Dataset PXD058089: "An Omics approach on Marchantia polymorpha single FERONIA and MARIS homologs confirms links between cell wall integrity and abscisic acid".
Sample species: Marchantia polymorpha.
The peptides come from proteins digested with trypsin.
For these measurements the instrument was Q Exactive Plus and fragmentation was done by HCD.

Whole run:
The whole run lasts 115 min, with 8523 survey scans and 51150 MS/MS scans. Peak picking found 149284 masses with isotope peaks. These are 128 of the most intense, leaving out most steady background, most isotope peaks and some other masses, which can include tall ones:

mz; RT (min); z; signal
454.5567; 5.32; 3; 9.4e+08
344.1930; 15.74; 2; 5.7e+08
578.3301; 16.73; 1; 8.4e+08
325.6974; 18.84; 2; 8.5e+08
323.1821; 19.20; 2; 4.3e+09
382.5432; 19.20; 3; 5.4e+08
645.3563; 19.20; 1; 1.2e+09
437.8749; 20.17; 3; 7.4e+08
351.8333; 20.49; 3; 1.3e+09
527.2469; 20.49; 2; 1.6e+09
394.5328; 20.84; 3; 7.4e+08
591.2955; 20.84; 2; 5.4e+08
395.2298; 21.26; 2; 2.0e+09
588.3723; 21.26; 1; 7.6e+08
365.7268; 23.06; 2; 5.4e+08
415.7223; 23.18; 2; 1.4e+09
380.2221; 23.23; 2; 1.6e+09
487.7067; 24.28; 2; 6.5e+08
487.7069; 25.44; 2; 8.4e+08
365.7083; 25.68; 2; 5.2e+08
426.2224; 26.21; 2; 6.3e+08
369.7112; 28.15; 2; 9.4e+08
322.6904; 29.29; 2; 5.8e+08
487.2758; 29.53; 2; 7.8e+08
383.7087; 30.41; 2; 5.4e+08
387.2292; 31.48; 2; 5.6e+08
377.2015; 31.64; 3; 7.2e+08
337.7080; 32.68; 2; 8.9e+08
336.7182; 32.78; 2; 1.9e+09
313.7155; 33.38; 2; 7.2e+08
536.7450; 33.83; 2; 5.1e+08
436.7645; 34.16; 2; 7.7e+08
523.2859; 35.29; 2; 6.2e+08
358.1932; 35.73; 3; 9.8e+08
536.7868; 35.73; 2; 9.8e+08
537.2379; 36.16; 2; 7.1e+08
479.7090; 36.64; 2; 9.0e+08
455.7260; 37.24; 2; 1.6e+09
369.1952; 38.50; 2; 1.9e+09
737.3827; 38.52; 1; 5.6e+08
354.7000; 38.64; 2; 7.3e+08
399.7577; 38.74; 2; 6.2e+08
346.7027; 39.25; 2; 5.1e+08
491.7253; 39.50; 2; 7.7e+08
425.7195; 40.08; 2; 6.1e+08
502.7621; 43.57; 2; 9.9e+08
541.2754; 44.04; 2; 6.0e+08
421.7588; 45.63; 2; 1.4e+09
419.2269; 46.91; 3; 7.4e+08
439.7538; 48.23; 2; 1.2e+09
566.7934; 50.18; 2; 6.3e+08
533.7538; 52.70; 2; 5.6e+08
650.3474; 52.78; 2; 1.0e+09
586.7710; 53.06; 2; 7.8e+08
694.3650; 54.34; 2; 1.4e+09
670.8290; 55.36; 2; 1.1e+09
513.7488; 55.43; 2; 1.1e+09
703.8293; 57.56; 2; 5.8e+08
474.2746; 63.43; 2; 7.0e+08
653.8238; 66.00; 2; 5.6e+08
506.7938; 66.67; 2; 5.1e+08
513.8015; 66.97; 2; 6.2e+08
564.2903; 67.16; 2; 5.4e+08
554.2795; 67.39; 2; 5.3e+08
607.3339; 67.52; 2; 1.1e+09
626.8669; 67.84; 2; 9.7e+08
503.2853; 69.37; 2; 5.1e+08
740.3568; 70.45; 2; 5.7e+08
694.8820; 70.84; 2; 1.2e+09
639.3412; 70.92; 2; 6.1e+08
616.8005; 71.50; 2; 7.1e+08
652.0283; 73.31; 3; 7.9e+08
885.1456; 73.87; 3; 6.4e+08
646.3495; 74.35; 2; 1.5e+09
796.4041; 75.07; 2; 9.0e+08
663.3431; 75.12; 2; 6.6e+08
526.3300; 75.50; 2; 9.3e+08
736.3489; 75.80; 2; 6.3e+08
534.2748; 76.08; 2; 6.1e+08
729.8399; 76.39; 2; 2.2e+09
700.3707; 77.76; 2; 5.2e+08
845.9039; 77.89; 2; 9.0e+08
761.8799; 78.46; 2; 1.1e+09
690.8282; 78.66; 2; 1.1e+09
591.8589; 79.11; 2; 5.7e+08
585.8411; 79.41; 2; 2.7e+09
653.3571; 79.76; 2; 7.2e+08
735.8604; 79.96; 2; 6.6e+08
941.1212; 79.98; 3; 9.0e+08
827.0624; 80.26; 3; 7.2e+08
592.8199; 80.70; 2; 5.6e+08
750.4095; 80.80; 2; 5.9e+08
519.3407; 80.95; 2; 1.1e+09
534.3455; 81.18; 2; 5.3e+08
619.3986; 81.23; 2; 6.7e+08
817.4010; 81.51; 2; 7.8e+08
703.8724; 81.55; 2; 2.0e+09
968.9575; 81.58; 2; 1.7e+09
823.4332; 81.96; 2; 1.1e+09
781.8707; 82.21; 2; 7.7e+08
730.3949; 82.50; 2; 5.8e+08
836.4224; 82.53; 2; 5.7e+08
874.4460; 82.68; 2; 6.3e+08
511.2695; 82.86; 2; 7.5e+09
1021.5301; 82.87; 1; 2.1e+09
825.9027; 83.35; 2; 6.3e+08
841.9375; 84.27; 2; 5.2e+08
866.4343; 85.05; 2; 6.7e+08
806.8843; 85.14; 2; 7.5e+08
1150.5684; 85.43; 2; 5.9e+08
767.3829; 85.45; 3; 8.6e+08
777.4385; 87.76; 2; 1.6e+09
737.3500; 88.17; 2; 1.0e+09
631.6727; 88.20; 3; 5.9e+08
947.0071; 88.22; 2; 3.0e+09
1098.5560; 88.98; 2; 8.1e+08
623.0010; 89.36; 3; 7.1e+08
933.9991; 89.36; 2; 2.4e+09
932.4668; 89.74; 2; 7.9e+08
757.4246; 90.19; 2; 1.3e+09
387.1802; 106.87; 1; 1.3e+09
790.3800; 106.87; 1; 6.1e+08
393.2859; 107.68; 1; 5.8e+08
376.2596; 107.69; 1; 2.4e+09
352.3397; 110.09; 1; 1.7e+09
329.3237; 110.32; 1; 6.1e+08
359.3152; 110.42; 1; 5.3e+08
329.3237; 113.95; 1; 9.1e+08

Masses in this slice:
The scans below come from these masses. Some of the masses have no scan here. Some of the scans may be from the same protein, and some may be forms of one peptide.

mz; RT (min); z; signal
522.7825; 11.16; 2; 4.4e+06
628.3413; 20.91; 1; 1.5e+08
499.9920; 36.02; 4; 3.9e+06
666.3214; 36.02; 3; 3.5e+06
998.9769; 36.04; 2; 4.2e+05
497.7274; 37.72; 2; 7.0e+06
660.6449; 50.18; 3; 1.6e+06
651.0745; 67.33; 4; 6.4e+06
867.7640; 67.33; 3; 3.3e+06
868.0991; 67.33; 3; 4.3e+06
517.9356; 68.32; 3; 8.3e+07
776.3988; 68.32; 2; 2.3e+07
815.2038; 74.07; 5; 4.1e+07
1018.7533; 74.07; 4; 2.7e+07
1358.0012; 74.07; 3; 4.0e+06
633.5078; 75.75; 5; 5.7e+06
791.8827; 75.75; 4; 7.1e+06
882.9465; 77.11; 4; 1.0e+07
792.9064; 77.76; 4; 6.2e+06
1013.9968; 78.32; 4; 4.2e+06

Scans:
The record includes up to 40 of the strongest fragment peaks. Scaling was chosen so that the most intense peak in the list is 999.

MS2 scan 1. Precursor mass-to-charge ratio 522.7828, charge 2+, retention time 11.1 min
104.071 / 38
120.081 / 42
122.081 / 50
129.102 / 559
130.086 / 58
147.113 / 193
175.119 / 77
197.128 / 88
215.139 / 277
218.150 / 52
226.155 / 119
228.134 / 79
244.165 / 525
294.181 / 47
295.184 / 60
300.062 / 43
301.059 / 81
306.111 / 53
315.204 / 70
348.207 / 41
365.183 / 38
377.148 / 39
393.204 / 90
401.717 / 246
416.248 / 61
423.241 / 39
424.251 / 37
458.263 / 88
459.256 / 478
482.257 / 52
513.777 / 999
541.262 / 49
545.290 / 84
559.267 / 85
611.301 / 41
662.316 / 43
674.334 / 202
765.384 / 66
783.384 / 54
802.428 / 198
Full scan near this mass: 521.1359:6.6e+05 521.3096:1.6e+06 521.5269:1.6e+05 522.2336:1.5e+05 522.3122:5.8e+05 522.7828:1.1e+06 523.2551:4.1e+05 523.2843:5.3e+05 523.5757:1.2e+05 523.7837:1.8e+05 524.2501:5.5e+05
Candidates, best first:
* EIKEETAPK - 99%
Protein: Uncharacterized protein (MARPO_0081s0068, A0A2R6WKH0)
Peak labels:
104.071 / 38 (unknown)
120.081 / 42 (unknown)
122.081 / 50 (unknown)
129.102 / 559 (y1-H2O)
130.086 / 58 (y1-NH3)
147.113 / 193 (y1)
175.119 / 77 (unknown)
197.128 / 88 (unknown)
215.139 / 277 (a2)
218.150 / 52 (unknown)
226.155 / 119 (y2-H2O)
228.134 / 79 (unknown)
244.165 / 525 (y2)
294.181 / 47 (unknown)
295.184 / 60 (unknown)
300.062 / 43 (unknown)
301.059 / 81 (unknown)
306.111 / 53 (unknown)
315.204 / 70 (y3)
348.207 / 41 (unknown)
365.183 / 38 (unknown)
377.148 / 39 (unknown)
393.204 / 90 (y7-NH3^2)
401.717 / 246 (y7^2)
416.248 / 61 (y4)
423.241 / 39 (unknown)
424.251 / 37 (unknown)
458.263 / 88 (y8^2)
459.256 / 478 (unknown)
482.257 / 52 (b4-H2O)
513.777 / 999 (p-H2O^2)
541.262 / 49 (unknown)
545.290 / 84 (y5)
559.267 / 85 (unknown)
611.301 / 41 (b5-H2O)
662.316 / 43 (unknown)
674.334 / 202 (y6)
765.384 / 66 (unknown)
783.384 / 54 (b7-H2O)
802.428 / 198 (y7)

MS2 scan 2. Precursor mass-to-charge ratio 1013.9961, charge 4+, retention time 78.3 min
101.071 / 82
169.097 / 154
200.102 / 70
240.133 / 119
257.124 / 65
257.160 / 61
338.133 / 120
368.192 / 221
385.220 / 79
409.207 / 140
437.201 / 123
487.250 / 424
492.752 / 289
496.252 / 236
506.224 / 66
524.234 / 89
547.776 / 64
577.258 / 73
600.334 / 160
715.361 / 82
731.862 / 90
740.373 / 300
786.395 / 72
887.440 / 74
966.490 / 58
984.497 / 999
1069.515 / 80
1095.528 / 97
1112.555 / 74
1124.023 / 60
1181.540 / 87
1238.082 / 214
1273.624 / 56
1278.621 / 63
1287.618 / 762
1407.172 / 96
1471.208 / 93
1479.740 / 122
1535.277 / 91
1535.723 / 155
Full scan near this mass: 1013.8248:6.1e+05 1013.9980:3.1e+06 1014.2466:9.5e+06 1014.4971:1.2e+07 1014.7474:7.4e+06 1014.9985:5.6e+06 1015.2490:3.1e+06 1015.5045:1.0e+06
Candidates, best first:
* (-17.03)-QPEVSASLDTSPEKHDEKDAVDIVPAAQQPTADLPQDK - 90%
Protein: Uncharacterized protein (MARPO_0081s0068, A0A2R6WKH0)
Peak labels:
101.071 / 82 (Imm-Q)
169.097 / 154 (int PA)
200.102 / 70 (int AQ)
240.133 / 119 (int PAA)
257.124 / 65 (int QQ)
257.160 / 61 (unknown)
338.133 / 120 (b3)
368.192 / 221 (int PAAQ)
385.220 / 79 (unknown)
409.207 / 140 (a4)
437.201 / 123 (b4)
487.250 / 424 (y4)
492.752 / 289 (y9^2)
496.252 / 236 (int PAAQQ)
506.224 / 66 (b5-H2O)
524.234 / 89 (b5)
547.776 / 64 (y10-H2O^2)
577.258 / 73 (b6-H2O)
600.334 / 160 (y5)
715.361 / 82 (y6)
731.862 / 90 (y14-NH3^2)
740.373 / 300 (y14^2)
786.395 / 72 (y7)
887.440 / 74 (y8)
966.490 / 58 (y9-H2O)
984.497 / 999 (y9)
1069.515 / 80 (unknown)
1095.528 / 97 (y10-NH3)
1112.555 / 74 (y10)
1124.023 / 60 (b21^2)
1181.540 / 87 (b22^2)
1238.082 / 214 (b23^2)
1273.624 / 56 (unknown)
1278.621 / 63 (unknown)
1287.618 / 762 (b24^2)
1407.172 / 96 (b27^2)
1471.208 / 93 (b28^2)
1479.740 / 122 (y14)
1535.277 / 91 (unknown)
1535.723 / 155 (unknown)

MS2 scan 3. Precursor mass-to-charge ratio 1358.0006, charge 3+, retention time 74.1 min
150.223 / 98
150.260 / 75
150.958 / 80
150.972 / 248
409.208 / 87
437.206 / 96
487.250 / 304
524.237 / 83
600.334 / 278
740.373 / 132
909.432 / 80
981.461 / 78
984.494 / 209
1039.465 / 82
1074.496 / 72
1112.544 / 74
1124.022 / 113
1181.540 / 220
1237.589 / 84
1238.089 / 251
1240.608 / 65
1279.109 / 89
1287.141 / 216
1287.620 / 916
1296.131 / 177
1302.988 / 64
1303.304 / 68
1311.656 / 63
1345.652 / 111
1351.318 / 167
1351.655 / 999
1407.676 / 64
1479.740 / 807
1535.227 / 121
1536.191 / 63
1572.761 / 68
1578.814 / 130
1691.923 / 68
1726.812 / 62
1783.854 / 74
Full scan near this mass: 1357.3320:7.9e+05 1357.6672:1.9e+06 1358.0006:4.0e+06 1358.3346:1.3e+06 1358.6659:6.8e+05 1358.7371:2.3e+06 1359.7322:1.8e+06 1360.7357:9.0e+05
Candidates, best first:
* QPEVSASLDTSPEKHDEKDAVDIVPAAQQPTADLPQDK isolated at M+2 - 60%
Protein: Uncharacterized protein (MARPO_0081s0068, A0A2R6WKH0), if the peptide is right
Peak labels:
150.223 / 98 (unknown)
150.260 / 75 (unknown)
150.958 / 80 (unknown)
150.972 / 248 (unknown)
409.208 / 87 (unknown)
437.206 / 96 (b4-NH3)
487.250 / 304 (y4)
524.237 / 83 (b5-NH3)
600.334 / 278 (y5)
740.373 / 132 (y14^2)
909.432 / 80 (b9-H2O)
981.461 / 78 (b18-NH3^2)
984.494 / 209 (y9)
1039.465 / 82 (unknown)
1074.496 / 72 (b20-NH3^2)
1112.544 / 74 (y10)
1124.022 / 113 (b21-NH3^2)
1181.540 / 220 (b22-NH3^2)
1237.589 / 84 (b23-H2O^2)
1238.089 / 251 (b23-NH3^2)
1240.608 / 65 (y11)
1279.109 / 89 (unknown)
1287.141 / 216 (b24-H2O^2)
1287.620 / 916 (b24-NH3^2)
1296.131 / 177 (b24^2)
1302.988 / 64 (unknown)
1303.304 / 68 (unknown)
1311.656 / 63 (y12)
1345.652 / 111 (unknown)
1351.318 / 167 (p-H2O^3)
1351.655 / 999 (p-NH3^3)
1407.676 / 64 (unknown)
1479.740 / 807 (y14)
1535.227 / 121 (b29-NH3^2)
1536.191 / 63 (unknown)
1572.761 / 68 (unknown)
1578.814 / 130 (y15)
1691.923 / 68 (y16)
1726.812 / 62 (b33-H2O^2)
1783.854 / 74 (b34-NH3^2)

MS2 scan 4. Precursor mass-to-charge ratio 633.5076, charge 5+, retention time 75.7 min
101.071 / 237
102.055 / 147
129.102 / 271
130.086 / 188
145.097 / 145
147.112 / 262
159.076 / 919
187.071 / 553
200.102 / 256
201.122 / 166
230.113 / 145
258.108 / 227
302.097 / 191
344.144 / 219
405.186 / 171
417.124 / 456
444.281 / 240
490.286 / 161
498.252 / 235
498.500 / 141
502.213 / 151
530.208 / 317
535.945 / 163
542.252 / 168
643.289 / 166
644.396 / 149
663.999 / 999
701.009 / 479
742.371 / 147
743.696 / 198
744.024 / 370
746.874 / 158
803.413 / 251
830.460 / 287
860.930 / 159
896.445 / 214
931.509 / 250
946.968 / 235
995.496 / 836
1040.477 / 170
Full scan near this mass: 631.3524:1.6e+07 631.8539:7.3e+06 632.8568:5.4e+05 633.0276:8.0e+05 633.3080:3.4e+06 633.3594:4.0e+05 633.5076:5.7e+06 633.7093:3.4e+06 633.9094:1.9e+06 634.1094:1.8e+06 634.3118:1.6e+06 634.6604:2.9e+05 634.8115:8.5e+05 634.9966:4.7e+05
Candidates, best first:
* DADDILTTAQEPTADLHQDKELHDTLEK isolated at M+1 - 98%
Protein: Uncharacterized protein (MARPO_0081s0068, A0A2R6WKH0)
Peak labels:
101.071 / 237 (Imm-Q)
102.055 / 147 (Imm-E)
129.102 / 271 (y1-H2O)
130.086 / 188 (y1-NH3)
145.097 / 145 (unknown)
147.112 / 262 (y1)
159.076 / 919 (a2)
187.071 / 553 (b2)
200.102 / 256 (int AQ)
201.122 / 166 (unknown)
230.113 / 145 (int QE-CO)
258.108 / 227 (int QE)
302.097 / 191 (b3)
344.144 / 219 (int DDI)
405.186 / 171 (unknown)
417.124 / 456 (b4)
444.281 / 240 (unknown)
490.286 / 161 (y4)
498.252 / 235 (y12^3)
498.500 / 141 (unknown)
502.213 / 151 (a5)
530.208 / 317 (b5)
535.945 / 163 (y13^3)
542.252 / 168 (unknown)
643.289 / 166 (b6)
644.396 / 149 (unknown)
663.999 / 999 (y17^3)
701.009 / 479 (unknown)
742.371 / 147 (y6)
743.696 / 198 (unknown)
744.024 / 370 (unknown)
746.874 / 158 (y12^2)
803.413 / 251 (y13^2)
830.460 / 287 (unknown)
860.930 / 159 (y14^2)
896.445 / 214 (y15^2)
931.509 / 250 (unknown)
946.968 / 235 (y16^2)
995.496 / 836 (y17^2)
1040.477 / 170 (unknown)

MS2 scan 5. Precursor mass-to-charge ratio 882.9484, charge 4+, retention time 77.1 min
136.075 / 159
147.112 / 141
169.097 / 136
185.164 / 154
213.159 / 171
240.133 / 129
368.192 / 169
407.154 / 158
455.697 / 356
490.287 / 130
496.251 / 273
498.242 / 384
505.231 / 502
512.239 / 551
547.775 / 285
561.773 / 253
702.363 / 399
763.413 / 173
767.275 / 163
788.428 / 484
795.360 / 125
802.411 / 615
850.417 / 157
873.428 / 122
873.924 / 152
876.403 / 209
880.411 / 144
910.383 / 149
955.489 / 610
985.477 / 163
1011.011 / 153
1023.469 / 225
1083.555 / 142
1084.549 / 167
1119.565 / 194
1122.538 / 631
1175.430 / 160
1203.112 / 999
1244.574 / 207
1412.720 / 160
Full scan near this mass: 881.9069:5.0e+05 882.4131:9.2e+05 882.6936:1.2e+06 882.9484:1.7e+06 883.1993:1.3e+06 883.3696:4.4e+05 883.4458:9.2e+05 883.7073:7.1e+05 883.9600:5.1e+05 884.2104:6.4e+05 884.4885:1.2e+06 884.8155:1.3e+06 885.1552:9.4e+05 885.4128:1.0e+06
Candidates, best first:
* HDEKDAVDIVPAAQQPTADLPQDKEIPDTLEK isolated at M+2 - 90%
Protein: Uncharacterized protein (MARPO_0081s0068, A0A2R6WKH0)
Peak labels:
136.075 / 159 (unknown)
147.112 / 141 (y1)
169.097 / 136 (int PA)
185.164 / 154 (int IV-CO)
213.159 / 171 (int IV)
240.133 / 129 (int PAA)
368.192 / 169 (int PAAQ)
407.154 / 158 (unknown)
455.697 / 356 (b8^2)
490.287 / 130 (y4)
496.251 / 273 (int PAAQQ)
498.242 / 384 (unknown)
505.231 / 502 (unknown)
512.239 / 551 (b9^2)
547.775 / 285 (unknown)
561.773 / 253 (b10^2)
702.363 / 399 (y6)
763.413 / 173 (y13^2)
767.275 / 163 (unknown)
788.428 / 484 (unknown)
795.360 / 125 (b7)
802.411 / 615 (y22^3)
850.417 / 157 (unknown)
873.428 / 122 (unknown)
873.924 / 152 (unknown)
876.403 / 209 (unknown)
880.411 / 144 (unknown)
910.383 / 149 (b8)
955.489 / 610 (y17^2)
985.477 / 163 (unknown)
1011.011 / 153 (y18-NH3^2)
1023.469 / 225 (b9)
1083.555 / 142 (y19^2)
1084.549 / 167 (unknown)
1119.565 / 194 (unknown)
1122.538 / 631 (b10)
1175.430 / 160 (unknown)
1203.112 / 999 (y22^2)
1244.574 / 207 (unknown)
1412.720 / 160 (y12)

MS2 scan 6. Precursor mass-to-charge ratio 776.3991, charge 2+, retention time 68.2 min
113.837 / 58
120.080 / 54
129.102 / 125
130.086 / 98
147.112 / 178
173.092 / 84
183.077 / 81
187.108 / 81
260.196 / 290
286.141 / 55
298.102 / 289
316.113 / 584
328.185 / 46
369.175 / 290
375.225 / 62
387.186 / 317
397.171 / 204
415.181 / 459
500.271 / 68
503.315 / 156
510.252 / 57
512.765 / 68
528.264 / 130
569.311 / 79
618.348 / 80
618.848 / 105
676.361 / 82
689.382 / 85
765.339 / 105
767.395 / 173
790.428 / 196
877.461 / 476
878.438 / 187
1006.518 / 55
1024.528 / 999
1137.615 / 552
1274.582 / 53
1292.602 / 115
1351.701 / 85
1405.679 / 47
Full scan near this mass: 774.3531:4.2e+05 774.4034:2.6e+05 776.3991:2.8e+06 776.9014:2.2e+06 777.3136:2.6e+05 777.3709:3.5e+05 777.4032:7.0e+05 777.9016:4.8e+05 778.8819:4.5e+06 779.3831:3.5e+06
Candidates, best first:
* EADVIFSTADKDLK - 99%
Protein: Uncharacterized protein (MARPO_0081s0068, A0A2R6WKH0)
Peak labels:
113.837 / 58 (unknown)
120.080 / 54 (Imm-F)
129.102 / 125 (y1-H2O)
130.086 / 98 (y1-NH3)
147.112 / 178 (y1)
173.092 / 84 (a2)
183.077 / 81 (b2-H2O)
187.108 / 81 (unknown)
260.196 / 290 (y2)
286.141 / 55 (int ADV)
298.102 / 289 (b3-H2O)
316.113 / 584 (b3)
328.185 / 46 (int DVI)
369.175 / 290 (unknown)
375.225 / 62 (y3)
387.186 / 317 (a4)
397.171 / 204 (b4-H2O)
415.181 / 459 (b4)
500.271 / 68 (a5)
503.315 / 156 (y4)
510.252 / 57 (b5-H2O)
512.765 / 68 (y9^2)
528.264 / 130 (b5)
569.311 / 79 (y10^2)
618.348 / 80 (y5)
618.848 / 105 (y11^2)
676.361 / 82 (y12^2)
689.382 / 85 (y6)
765.339 / 105 (unknown)
767.395 / 173 (p-H2O^2)
790.428 / 196 (y7)
877.461 / 476 (y8)
878.438 / 187 (unknown)
1006.518 / 55 (y9-H2O)
1024.528 / 999 (y9)
1137.615 / 552 (y10)
1274.582 / 53 (b12-H2O)
1292.602 / 115 (b12)
1351.701 / 85 (y12)
1405.679 / 47 (b13)

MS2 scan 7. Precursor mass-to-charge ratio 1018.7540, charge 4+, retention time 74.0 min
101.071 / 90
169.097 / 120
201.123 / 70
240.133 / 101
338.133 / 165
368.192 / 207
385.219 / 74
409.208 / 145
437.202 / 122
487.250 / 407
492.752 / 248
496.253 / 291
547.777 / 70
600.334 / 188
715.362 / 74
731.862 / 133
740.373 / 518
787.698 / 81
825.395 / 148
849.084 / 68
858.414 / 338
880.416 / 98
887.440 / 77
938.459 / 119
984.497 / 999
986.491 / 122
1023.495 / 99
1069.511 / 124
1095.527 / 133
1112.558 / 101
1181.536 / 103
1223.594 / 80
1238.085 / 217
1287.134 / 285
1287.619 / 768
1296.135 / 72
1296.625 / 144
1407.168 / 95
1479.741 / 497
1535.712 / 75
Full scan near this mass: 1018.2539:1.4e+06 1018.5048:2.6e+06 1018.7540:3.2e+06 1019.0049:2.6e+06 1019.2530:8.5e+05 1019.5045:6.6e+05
Candidates, best first:
* QPEVSASLDTSPEKHDEKDAVDIVPAAQQPTADLPQDK isolated at M+2 - 55%
Protein: Uncharacterized protein (MARPO_0081s0068, A0A2R6WKH0), if the peptide is right
Peak labels:
101.071 / 90 (a1)
169.097 / 120 (int PA)
201.123 / 70 (int SL)
240.133 / 101 (int PAA)
338.133 / 165 (b3-NH3)
368.192 / 207 (int PAAQ)
385.219 / 74 (unknown)
409.208 / 145 (unknown)
437.202 / 122 (b4-NH3)
487.250 / 407 (y4)
492.752 / 248 (y9^2)
496.253 / 291 (int PAAQQ)
547.777 / 70 (y10-H2O^2)
600.334 / 188 (y5)
715.362 / 74 (y6)
731.862 / 133 (y14-NH3^2)
740.373 / 518 (y14^2)
787.698 / 81 (unknown)
825.395 / 148 (unknown)
849.084 / 68 (unknown)
858.414 / 338 (unknown)
880.416 / 98 (unknown)
887.440 / 77 (y8)
938.459 / 119 (unknown)
984.497 / 999 (y9)
986.491 / 122 (unknown)
1023.495 / 99 (unknown)
1069.511 / 124 (unknown)
1095.527 / 133 (b31^3)
1112.558 / 101 (y10)
1181.536 / 103 (b22-NH3^2)
1223.594 / 80 (y11-NH3)
1238.085 / 217 (b23-NH3^2)
1287.134 / 285 (unknown)
1287.619 / 768 (b24-NH3^2)
1296.135 / 72 (b24^2)
1296.625 / 144 (unknown)
1407.168 / 95 (b27-NH3^2)
1479.741 / 497 (y14)
1535.712 / 75 (unknown)

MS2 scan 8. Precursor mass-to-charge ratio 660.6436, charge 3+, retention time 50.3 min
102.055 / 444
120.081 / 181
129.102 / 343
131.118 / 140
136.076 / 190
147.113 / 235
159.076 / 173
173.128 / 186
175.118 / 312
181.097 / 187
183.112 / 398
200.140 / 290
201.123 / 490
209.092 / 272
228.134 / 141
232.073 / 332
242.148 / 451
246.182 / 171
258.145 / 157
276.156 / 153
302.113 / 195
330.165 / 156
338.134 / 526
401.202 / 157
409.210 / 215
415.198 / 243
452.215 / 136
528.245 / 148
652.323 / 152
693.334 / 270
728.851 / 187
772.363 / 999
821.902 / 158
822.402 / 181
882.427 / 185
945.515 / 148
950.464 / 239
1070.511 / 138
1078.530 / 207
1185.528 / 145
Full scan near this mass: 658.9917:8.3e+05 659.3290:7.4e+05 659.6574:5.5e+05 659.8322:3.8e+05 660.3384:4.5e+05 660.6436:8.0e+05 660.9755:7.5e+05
Candidates, best first:
* (-17.03)-QPEVSASLDTSPEKHDEK - 99%
Protein: Uncharacterized protein (MARPO_0081s0068, A0A2R6WKH0)
Peak labels:
102.055 / 444 (Imm-E)
120.081 / 181 (unknown)
129.102 / 343 (y1-H2O)
131.118 / 140 (unknown)
136.076 / 190 (unknown)
147.113 / 235 (y1)
159.076 / 173 (unknown)
173.128 / 186 (unknown)
175.118 / 312 (unknown)
181.097 / 187 (a2)
183.112 / 398 (unknown)
200.140 / 290 (unknown)
201.123 / 490 (unknown)
209.092 / 272 (b2)
228.134 / 141 (unknown)
232.073 / 332 (unknown)
242.148 / 451 (unknown)
246.182 / 171 (unknown)
258.145 / 157 (y2-H2O)
276.156 / 153 (y2)
302.113 / 195 (unknown)
330.165 / 156 (int LDT)
338.134 / 526 (b3)
401.202 / 157 (unknown)
409.210 / 215 (unknown)
415.198 / 243 (unknown)
452.215 / 136 (unknown)
528.245 / 148 (y4)
652.323 / 152 (unknown)
693.334 / 270 (y12^2)
728.851 / 187 (y13^2)
772.363 / 999 (y14^2)
821.902 / 158 (y15^2)
822.402 / 181 (y15^2 isotope)
882.427 / 185 (y7)
945.515 / 148 (unknown)
950.464 / 239 (unknown)
1070.511 / 138 (y9)
1078.530 / 207 (unknown)
1185.528 / 145 (y10)

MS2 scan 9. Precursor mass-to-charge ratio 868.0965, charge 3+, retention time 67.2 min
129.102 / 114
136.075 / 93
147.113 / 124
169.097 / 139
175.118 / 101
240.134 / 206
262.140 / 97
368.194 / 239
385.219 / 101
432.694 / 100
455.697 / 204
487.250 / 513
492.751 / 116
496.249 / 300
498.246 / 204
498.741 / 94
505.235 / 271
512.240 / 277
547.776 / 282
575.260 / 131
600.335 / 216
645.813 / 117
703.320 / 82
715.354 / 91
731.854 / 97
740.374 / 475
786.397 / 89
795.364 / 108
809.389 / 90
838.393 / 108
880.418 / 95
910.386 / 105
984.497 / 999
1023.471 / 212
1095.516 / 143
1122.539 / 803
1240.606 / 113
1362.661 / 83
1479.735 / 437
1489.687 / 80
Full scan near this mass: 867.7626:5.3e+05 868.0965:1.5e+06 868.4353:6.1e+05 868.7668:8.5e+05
Candidates, best first:
* HDEKDAVDIVPAAQQPTADLPQDK isolated at M+1 - 99%
Protein: Uncharacterized protein (MARPO_0081s0068, A0A2R6WKH0)
Peak labels:
129.102 / 114 (y1-H2O)
136.075 / 93 (unknown)
147.113 / 124 (y1)
169.097 / 139 (int PA)
175.118 / 101 (unknown)
240.134 / 206 (int PAA)
262.140 / 97 (y2)
368.194 / 239 (int PAAQ)
385.219 / 101 (unknown)
432.694 / 100 (unknown)
455.697 / 204 (b8^2)
487.250 / 513 (y4)
492.751 / 116 (y9^2)
496.249 / 300 (int PAAQQ)
498.246 / 204 (unknown)
498.741 / 94 (unknown)
505.235 / 271 (unknown)
512.240 / 277 (b9^2)
547.776 / 282 (y10-H2O^2)
575.260 / 131 (unknown)
600.335 / 216 (y5)
645.813 / 117 (b12^2)
703.320 / 82 (unknown)
715.354 / 91 (y6)
731.854 / 97 (y14-NH3^2)
740.374 / 475 (y14^2)
786.397 / 89 (y7)
795.364 / 108 (b7)
809.389 / 90 (b15^2)
838.393 / 108 (unknown)
880.418 / 95 (unknown)
910.386 / 105 (b8)
984.497 / 999 (y9)
1023.471 / 212 (b9)
1095.516 / 143 (y10-NH3)
1122.539 / 803 (b10)
1240.606 / 113 (y11)
1362.661 / 83 (unknown)
1479.735 / 437 (y14)
1489.687 / 80 (unknown)

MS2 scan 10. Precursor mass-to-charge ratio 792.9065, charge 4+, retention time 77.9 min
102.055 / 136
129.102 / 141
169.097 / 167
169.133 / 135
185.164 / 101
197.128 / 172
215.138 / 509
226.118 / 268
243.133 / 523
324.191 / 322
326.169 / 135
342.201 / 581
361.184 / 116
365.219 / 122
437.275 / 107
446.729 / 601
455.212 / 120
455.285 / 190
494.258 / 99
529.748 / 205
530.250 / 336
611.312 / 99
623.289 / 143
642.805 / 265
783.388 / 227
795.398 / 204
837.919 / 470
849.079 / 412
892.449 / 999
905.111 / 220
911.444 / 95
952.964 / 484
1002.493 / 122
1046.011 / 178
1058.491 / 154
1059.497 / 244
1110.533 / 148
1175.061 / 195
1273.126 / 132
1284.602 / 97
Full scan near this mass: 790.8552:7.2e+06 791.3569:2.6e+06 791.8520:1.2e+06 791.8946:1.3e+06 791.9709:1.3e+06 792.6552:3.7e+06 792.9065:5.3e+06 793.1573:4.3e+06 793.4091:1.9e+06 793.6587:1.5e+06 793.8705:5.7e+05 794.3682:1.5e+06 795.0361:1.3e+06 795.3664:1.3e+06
Candidates, best first:
* EIVLPAPVEESVTEPEAEKEVPPSPTHEK isolated at M+1 - 90%
Protein: Uncharacterized protein (MARPO_0081s0068, A0A2R6WKH0)
Peak labels:
102.055 / 136 (a1)
129.102 / 141 (y1-H2O)
169.097 / 167 (int PA)
169.133 / 135 (int PV-CO)
185.164 / 101 (unknown)
197.128 / 172 (int PV)
215.138 / 509 (a2)
226.118 / 268 (unknown)
243.133 / 523 (b2)
324.191 / 322 (b3-H2O)
326.169 / 135 (int PVE)
342.201 / 581 (b3)
361.184 / 116 (unknown)
365.219 / 122 (int PAPV)
437.275 / 107 (b4-H2O)
446.729 / 601 (y8^2)
455.212 / 120 (int PVEE)
455.285 / 190 (b4)
494.258 / 99 (int PAPVE)
529.748 / 205 (unknown)
530.250 / 336 (unknown)
611.312 / 99 (y5)
623.289 / 143 (unknown)
642.805 / 265 (unknown)
783.388 / 227 (unknown)
795.398 / 204 (y7)
837.919 / 470 (y15^2)
849.079 / 412 (y23^3)
892.449 / 999 (y8)
905.111 / 220 (y25^3)
911.444 / 95 (unknown)
952.964 / 484 (y17^2)
1002.493 / 122 (y18^2)
1046.011 / 178 (y19^2)
1058.491 / 154 (unknown)
1059.497 / 244 (unknown)
1110.533 / 148 (y20^2)
1175.061 / 195 (y21^2)
1273.126 / 132 (y23^2)
1284.602 / 97 (unknown)

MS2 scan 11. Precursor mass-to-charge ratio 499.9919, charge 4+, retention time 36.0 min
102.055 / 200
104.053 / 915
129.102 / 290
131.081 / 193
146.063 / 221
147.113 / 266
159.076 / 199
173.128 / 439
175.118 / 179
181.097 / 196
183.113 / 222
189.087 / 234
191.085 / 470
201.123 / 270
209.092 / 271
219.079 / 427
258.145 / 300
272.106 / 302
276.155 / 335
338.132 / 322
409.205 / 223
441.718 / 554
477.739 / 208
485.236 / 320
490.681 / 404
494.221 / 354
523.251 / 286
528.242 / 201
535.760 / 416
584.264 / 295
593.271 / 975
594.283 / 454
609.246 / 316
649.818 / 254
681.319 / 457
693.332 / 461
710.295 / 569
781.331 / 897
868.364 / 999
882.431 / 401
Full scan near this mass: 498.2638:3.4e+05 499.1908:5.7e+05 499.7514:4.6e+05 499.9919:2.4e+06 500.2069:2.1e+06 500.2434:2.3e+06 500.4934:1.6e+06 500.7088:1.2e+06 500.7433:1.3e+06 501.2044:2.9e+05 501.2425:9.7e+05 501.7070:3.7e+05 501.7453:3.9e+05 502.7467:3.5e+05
Against scan 8, the neutral mass is about 17.03 Da heavier. The peaks in common include scan 8's y1, y2, y4, y7 and y12^2.
Candidates, best first:
* QPEVSASLDTSPEKHDEK - 99%
Protein: Uncharacterized protein (MARPO_0081s0068, A0A2R6WKH0)
Peak labels:
102.055 / 200 (Imm-E)
104.053 / 915 (unknown)
129.102 / 290 (y1-H2O)
131.081 / 193 (int SA-CO)
146.063 / 221 (unknown)
147.113 / 266 (y1)
159.076 / 199 (int SA)
173.128 / 439 (int SL-CO)
175.118 / 179 (unknown)
181.097 / 196 (unknown)
183.113 / 222 (int SL-H2O)
189.087 / 234 (int TS)
191.085 / 470 (unknown)
201.123 / 270 (int SL)
209.092 / 271 (b2-NH3)
219.079 / 427 (unknown)
258.145 / 300 (y2-H2O)
272.106 / 302 (unknown)
276.155 / 335 (y2)
338.132 / 322 (b3-NH3)
409.205 / 223 (unknown)
441.718 / 554 (y7^2)
477.739 / 208 (unknown)
485.236 / 320 (y8^2)
490.681 / 404 (unknown)
494.221 / 354 (unknown)
523.251 / 286 (b5-H2O)
528.242 / 201 (y4)
535.760 / 416 (y9^2)
584.264 / 295 (y10-H2O^2)
593.271 / 975 (y10^2)
594.283 / 454 (b6-H2O)
609.246 / 316 (unknown)
649.818 / 254 (y11^2)
681.319 / 457 (b7-H2O)
693.332 / 461 (y12^2)
710.295 / 569 (unknown)
781.331 / 897 (unknown)
868.364 / 999 (unknown)
882.431 / 401 (y7)
Another precursor seems to contribute: MSATDGMMR (2+), giving y1 175.118, b2 219.079, y4 494.221, y5 609.246, y6 710.295, y7 781.331, y8 868.364

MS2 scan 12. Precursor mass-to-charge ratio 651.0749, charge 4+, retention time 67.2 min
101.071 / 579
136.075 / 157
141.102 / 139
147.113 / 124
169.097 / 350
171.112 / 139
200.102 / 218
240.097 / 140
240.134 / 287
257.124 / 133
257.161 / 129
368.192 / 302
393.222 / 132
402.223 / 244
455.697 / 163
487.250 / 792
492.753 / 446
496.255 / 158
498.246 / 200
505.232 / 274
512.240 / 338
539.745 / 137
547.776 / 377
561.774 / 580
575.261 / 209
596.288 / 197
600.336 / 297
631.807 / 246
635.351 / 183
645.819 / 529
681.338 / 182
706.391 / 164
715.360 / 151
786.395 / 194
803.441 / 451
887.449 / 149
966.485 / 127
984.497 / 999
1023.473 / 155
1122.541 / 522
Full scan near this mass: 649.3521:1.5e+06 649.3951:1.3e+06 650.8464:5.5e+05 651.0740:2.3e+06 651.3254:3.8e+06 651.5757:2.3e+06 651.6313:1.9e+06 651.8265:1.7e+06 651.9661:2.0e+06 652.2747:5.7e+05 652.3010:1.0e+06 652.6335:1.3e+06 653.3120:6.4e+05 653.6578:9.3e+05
Against scan 2, this peptide measures about 1451.68 Da lighter. Recurring here: scan 2's y4, y5, y6, y7, y8, y9 and y9^2. Moved by the same mass, divided by the ion's charge: scan 2's b22^2 to 455.697 (b8^2 here), b23^2 to 512.240 (b9^2 here), b24^2 to 561.774 (b10^2 here), b27^2 to 681.338 (b13^2 here).
Candidates, best first:
* HDEKDAVDIVPAAQQPTADLPQDK - 99%
Protein: Uncharacterized protein (MARPO_0081s0068, A0A2R6WKH0)
Peak labels:
101.071 / 579 (Imm-Q)
136.075 / 157 (unknown)
141.102 / 139 (int PA-CO)
147.113 / 124 (y1)
169.097 / 350 (int PA)
171.112 / 139 (int AV)
200.102 / 218 (int AQ)
240.097 / 140 (unknown)
240.134 / 287 (int PAA)
257.124 / 133 (int QQ)
257.161 / 129 (unknown)
368.192 / 302 (int PAAQ)
393.222 / 132 (unknown)
402.223 / 244 (unknown)
455.697 / 163 (b8^2)
487.250 / 792 (y4)
492.753 / 446 (y9^2)
496.255 / 158 (unknown)
498.246 / 200 (unknown)
505.232 / 274 (unknown)
512.240 / 338 (b9^2)
539.745 / 137 (unknown)
547.776 / 377 (y10-H2O^2)
561.774 / 580 (b10^2)
575.261 / 209 (unknown)
596.288 / 197 (unknown)
600.336 / 297 (y5)
631.807 / 246 (unknown)
635.351 / 183 (unknown)
645.819 / 529 (b12^2)
681.338 / 182 (b13^2)
706.391 / 164 (unknown)
715.360 / 151 (y6)
786.395 / 194 (y7)
803.441 / 451 (unknown)
887.449 / 149 (y8)
966.485 / 127 (y9-H2O)
984.497 / 999 (y9)
1023.473 / 155 (b9)
1122.541 / 522 (b10)

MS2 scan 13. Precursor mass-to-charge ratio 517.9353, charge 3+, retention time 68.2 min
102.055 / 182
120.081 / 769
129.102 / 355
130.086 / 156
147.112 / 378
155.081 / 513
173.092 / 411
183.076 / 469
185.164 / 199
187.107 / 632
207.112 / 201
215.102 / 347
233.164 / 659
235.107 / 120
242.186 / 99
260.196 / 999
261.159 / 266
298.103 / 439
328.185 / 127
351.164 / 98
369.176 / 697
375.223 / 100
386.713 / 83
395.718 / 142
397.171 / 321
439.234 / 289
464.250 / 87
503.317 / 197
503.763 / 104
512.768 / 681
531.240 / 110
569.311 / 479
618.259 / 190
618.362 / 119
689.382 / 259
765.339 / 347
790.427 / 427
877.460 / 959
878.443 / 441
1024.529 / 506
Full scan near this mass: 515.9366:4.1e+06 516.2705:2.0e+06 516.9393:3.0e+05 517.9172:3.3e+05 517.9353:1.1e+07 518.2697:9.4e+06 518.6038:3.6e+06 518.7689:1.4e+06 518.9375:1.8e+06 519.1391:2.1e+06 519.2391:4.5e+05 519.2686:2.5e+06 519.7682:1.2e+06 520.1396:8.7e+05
The same neutral mass as scan 6, at another charge and at about the same time. The peaks in common include that scan's y3, y4, y6, y7, y8, y9, y9^2 and y10^2.
Candidates, best first:
* EADVIFSTADKDLK - 99%
Protein: Uncharacterized protein (MARPO_0081s0068, A0A2R6WKH0)
Peak labels:
102.055 / 182 (a1)
120.081 / 769 (Imm-F)
129.102 / 355 (y1-H2O)
130.086 / 156 (y1-NH3)
147.112 / 378 (y1)
155.081 / 513 (unknown)
173.092 / 411 (a2)
183.076 / 469 (b2-H2O)
185.164 / 199 (unknown)
187.107 / 632 (int DV-CO)
207.112 / 201 (int FS-CO)
215.102 / 347 (int DV)
233.164 / 659 (int IF-CO)
235.107 / 120 (int FS)
242.186 / 99 (y2-H2O)
260.196 / 999 (y2)
261.159 / 266 (int IF)
298.103 / 439 (b3-H2O)
328.185 / 127 (int DVI)
351.164 / 98 (unknown)
369.176 / 697 (unknown)
375.223 / 100 (y3)
386.713 / 83 (y7-H2O^2)
395.718 / 142 (y7^2)
397.171 / 321 (b4-H2O)
439.234 / 289 (y8^2)
464.250 / 87 (unknown)
503.317 / 197 (y4)
503.763 / 104 (y9-H2O^2)
512.768 / 681 (y9^2)
531.240 / 110 (unknown)
569.311 / 479 (y10^2)
618.259 / 190 (unknown)
618.362 / 119 (unknown)
689.382 / 259 (y6)
765.339 / 347 (unknown)
790.427 / 427 (y7)
877.460 / 959 (y8)
878.443 / 441 (unknown)
1024.529 / 506 (y9)

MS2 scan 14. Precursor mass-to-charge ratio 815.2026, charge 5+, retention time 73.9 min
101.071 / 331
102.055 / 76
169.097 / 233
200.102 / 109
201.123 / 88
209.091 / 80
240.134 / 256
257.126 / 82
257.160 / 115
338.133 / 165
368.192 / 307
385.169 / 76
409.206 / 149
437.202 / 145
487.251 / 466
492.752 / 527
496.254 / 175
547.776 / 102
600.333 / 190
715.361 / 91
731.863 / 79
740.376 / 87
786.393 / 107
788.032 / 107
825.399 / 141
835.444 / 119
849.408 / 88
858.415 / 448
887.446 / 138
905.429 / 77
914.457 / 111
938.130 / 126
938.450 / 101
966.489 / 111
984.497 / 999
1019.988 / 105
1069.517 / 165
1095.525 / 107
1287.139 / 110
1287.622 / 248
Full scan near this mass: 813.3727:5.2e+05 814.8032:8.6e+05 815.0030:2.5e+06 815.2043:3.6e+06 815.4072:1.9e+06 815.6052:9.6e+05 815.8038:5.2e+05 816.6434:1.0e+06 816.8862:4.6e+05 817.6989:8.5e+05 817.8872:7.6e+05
Candidates, best first:
* QPEVSASLDTSPEKHDEKDAVDIVPAAQQPTADLPQDK isolated at M+2 - 50%
* Q(+0.98)PEVSASLDTSPEKHDEKDAVDIVPAAQQPTADLPQDK isolated at M+1 - 10%
Either deamidation, or the instrument picked a heavier isotope.
Protein: Uncharacterized protein (MARPO_0081s0068, A0A2R6WKH0), if the peptide is right
Peak labels (best match):
101.071 / 331 (a1)
102.055 / 76 (Imm-E)
169.097 / 233 (int PA)
200.102 / 109 (int AQ)
201.123 / 88 (int SL)
209.091 / 80 (b2-NH3)
240.134 / 256 (int PAA)
257.126 / 82 (int QQ)
257.160 / 115 (unknown)
338.133 / 165 (b3-NH3)
368.192 / 307 (int PAAQ)
385.169 / 76 (int PTAD)
409.206 / 149 (unknown)
437.202 / 145 (b4-NH3)
487.251 / 466 (y4)
492.752 / 527 (y9^2)
496.254 / 175 (int PAAQQ)
547.776 / 102 (y10-H2O^2)
600.333 / 190 (y5)
715.361 / 91 (y6)
731.863 / 79 (y14-NH3^2)
740.376 / 87 (y14^2)
786.393 / 107 (y7)
788.032 / 107 (unknown)
825.399 / 141 (unknown)
835.444 / 119 (unknown)
849.408 / 88 (unknown)
858.415 / 448 (unknown)
887.446 / 138 (y8)
905.429 / 77 (unknown)
914.457 / 111 (unknown)
938.130 / 126 (unknown)
938.450 / 101 (unknown)
966.489 / 111 (y9-H2O)
984.497 / 999 (y9)
1019.988 / 105 (unknown)
1069.517 / 165 (unknown)
1095.525 / 107 (b31^3)
1287.139 / 110 (unknown)
1287.622 / 248 (b24-NH3^2)

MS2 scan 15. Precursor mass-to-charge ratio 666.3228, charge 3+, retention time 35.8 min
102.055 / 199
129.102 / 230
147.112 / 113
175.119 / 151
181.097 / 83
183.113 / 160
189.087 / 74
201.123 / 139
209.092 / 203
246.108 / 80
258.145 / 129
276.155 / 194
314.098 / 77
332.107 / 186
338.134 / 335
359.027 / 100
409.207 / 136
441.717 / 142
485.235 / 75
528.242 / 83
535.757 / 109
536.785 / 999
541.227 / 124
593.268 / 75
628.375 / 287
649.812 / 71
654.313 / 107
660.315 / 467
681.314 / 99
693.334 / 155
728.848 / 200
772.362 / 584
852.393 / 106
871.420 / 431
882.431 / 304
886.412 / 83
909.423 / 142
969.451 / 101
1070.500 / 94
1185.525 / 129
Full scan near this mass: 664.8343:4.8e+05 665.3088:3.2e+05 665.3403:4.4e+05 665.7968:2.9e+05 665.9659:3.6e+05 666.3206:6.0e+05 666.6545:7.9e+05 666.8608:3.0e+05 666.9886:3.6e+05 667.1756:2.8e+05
Same neutral mass as scan 11, at another charge and at about the same time. The peaks in common include scan 11's y4, y7, y7^2, y8^2, y9^2, y10^2, y11^2 and y12^2.
Candidates, best first:
* QPEVSASLDTSPEKHDEK - 99%
Protein: Uncharacterized protein (MARPO_0081s0068, A0A2R6WKH0)
Peak labels:
102.055 / 199 (Imm-E)
129.102 / 230 (y1-H2O)
147.112 / 113 (y1)
175.119 / 151 (unknown)
181.097 / 83 (unknown)
183.113 / 160 (int SL-H2O)
189.087 / 74 (int TS)
201.123 / 139 (int SL)
209.092 / 203 (b2-NH3)
246.108 / 80 (int SAS)
258.145 / 129 (y2-H2O)
276.155 / 194 (y2)
314.098 / 77 (unknown)
332.107 / 186 (unknown)
338.134 / 335 (b3-NH3)
359.027 / 100 (unknown)
409.207 / 136 (unknown)
441.717 / 142 (y7^2)
485.235 / 75 (y8^2)
528.242 / 83 (y4)
535.757 / 109 (y9^2)
536.785 / 999 (unknown)
541.227 / 124 (unknown)
593.268 / 75 (y10^2)
628.375 / 287 (unknown)
649.812 / 71 (y11^2)
654.313 / 107 (unknown)
660.315 / 467 (p-H2O^3)
681.314 / 99 (b7-H2O)
693.334 / 155 (y12^2)
728.848 / 200 (y13^2)
772.362 / 584 (y14^2)
852.393 / 106 (b16-H2O^2)
871.420 / 431 (unknown)
882.431 / 304 (y7)
886.412 / 83 (y16^2)
909.423 / 142 (b9-H2O)
969.451 / 101 (y8)
1070.500 / 94 (y9)
1185.525 / 129 (y10)

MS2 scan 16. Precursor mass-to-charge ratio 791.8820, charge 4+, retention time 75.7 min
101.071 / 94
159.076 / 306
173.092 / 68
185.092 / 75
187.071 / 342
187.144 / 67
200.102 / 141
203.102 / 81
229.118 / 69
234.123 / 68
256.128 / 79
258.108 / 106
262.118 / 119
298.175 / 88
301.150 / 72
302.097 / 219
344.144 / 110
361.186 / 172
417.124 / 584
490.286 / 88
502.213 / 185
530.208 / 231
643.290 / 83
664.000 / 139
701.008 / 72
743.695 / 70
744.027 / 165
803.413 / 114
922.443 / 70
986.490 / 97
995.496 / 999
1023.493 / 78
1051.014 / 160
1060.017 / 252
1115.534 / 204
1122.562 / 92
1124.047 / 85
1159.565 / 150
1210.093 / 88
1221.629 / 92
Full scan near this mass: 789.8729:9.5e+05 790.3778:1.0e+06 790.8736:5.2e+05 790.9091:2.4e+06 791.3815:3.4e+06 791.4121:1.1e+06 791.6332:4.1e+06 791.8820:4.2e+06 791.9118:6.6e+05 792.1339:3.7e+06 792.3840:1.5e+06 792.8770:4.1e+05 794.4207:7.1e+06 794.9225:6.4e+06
Candidates, best first:
* DADDILTTAQEPTADLHQDKELHDTLEK isolated at M+2 - 90%
Protein: Uncharacterized protein (MARPO_0081s0068, A0A2R6WKH0)
Peak labels:
101.071 / 94 (Imm-Q)
159.076 / 306 (a2)
173.092 / 68 (int TA)
185.092 / 75 (int TT-H2O)
187.071 / 342 (b2)
187.144 / 67 (unknown)
200.102 / 141 (int AQ)
203.102 / 81 (int TT)
229.118 / 69 (int DI)
234.123 / 68 (unknown)
256.128 / 79 (unknown)
258.108 / 106 (int QE)
262.118 / 119 (unknown)
298.175 / 88 (unknown)
301.150 / 72 (int TAQ)
302.097 / 219 (b3)
344.144 / 110 (int DDI)
361.186 / 172 (unknown)
417.124 / 584 (b4)
490.286 / 88 (y4)
502.213 / 185 (a5)
530.208 / 231 (b5)
643.290 / 83 (b6)
664.000 / 139 (y17^3)
701.008 / 72 (unknown)
743.695 / 70 (unknown)
744.027 / 165 (unknown)
803.413 / 114 (y13^2)
922.443 / 70 (unknown)
986.490 / 97 (y17-H2O^2)
995.496 / 999 (y17^2)
1023.493 / 78 (unknown)
1051.014 / 160 (y18-H2O^2)
1060.017 / 252 (y18^2)
1115.534 / 204 (y19-NH3^2)
1122.562 / 92 (unknown)
1124.047 / 85 (y19^2)
1159.565 / 150 (y20^2)
1210.093 / 88 (y21^2)
1221.629 / 92 (unknown)

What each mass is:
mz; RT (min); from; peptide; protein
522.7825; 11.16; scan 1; EIKEETAPK; Uncharacterized protein (A0A2R6WKH0)
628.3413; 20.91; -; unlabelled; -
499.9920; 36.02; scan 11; QPEVSASLDTSPEKHDEK; Uncharacterized protein (A0A2R6WKH0)
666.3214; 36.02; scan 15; QPEVSASLDTSPEKHDEK; Uncharacterized protein (A0A2R6WKH0)
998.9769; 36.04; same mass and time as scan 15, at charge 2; QPEVSASLDTSPEKHDEK; Uncharacterized protein (A0A2R6WKH0)
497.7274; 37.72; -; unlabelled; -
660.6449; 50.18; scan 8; (-17.03)-QPEVSASLDTSPEKHDEK; Uncharacterized protein (A0A2R6WKH0)
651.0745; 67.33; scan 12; HDEKDAVDIVPAAQQPTADLPQDK; Uncharacterized protein (A0A2R6WKH0)
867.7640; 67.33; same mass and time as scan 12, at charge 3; HDEKDAVDIVPAAQQPTADLPQDK; Uncharacterized protein (A0A2R6WKH0)
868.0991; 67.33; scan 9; HDEKDAVDIVPAAQQPTADLPQDK isolated at M+1; Uncharacterized protein (A0A2R6WKH0)
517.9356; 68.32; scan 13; EADVIFSTADKDLK; Uncharacterized protein (A0A2R6WKH0)
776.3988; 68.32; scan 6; EADVIFSTADKDLK; Uncharacterized protein (A0A2R6WKH0)
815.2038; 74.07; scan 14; QPEVSASLDTSPEKHDEKDAVDIVPAAQQPTADLPQDK isolated at M+2 (only a guess); Uncharacterized protein (A0A2R6WKH0), if the peptide is right
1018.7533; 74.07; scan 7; QPEVSASLDTSPEKHDEKDAVDIVPAAQQPTADLPQDK isolated at M+2 (uncertain); Uncharacterized protein (A0A2R6WKH0), if the peptide is right
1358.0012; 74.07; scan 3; QPEVSASLDTSPEKHDEKDAVDIVPAAQQPTADLPQDK isolated at M+2 (uncertain); Uncharacterized protein (A0A2R6WKH0), if the peptide is right
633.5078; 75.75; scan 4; DADDILTTAQEPTADLHQDKELHDTLEK isolated at M+1; Uncharacterized protein (A0A2R6WKH0)
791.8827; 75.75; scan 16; DADDILTTAQEPTADLHQDKELHDTLEK isolated at M+2; Uncharacterized protein (A0A2R6WKH0)
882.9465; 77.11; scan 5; HDEKDAVDIVPAAQQPTADLPQDKEIPDTLEK isolated at M+2; Uncharacterized protein (A0A2R6WKH0)
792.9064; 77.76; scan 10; EIVLPAPVEESVTEPEAEKEVPPSPTHEK isolated at M+1; Uncharacterized protein (A0A2R6WKH0)
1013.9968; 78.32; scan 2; (-17.03)-QPEVSASLDTSPEKHDEKDAVDIVPAAQQPTADLPQDK; Uncharacterized protein (A0A2R6WKH0)

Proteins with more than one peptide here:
- Scans 1, 2, 4, 5, 6, 8, 9, 10, 11, 12, 13, 15 and 16: 8 peptides of Uncharacterized protein (MARPO_0081s0068, A0A2R6WKH0). These scans cover residues 5068-5113, 5169-5177, 5275-5303, 5363-5376 and 5432-5459 of its 9934 residues. Scans 3, 7 and 14 may belong here too.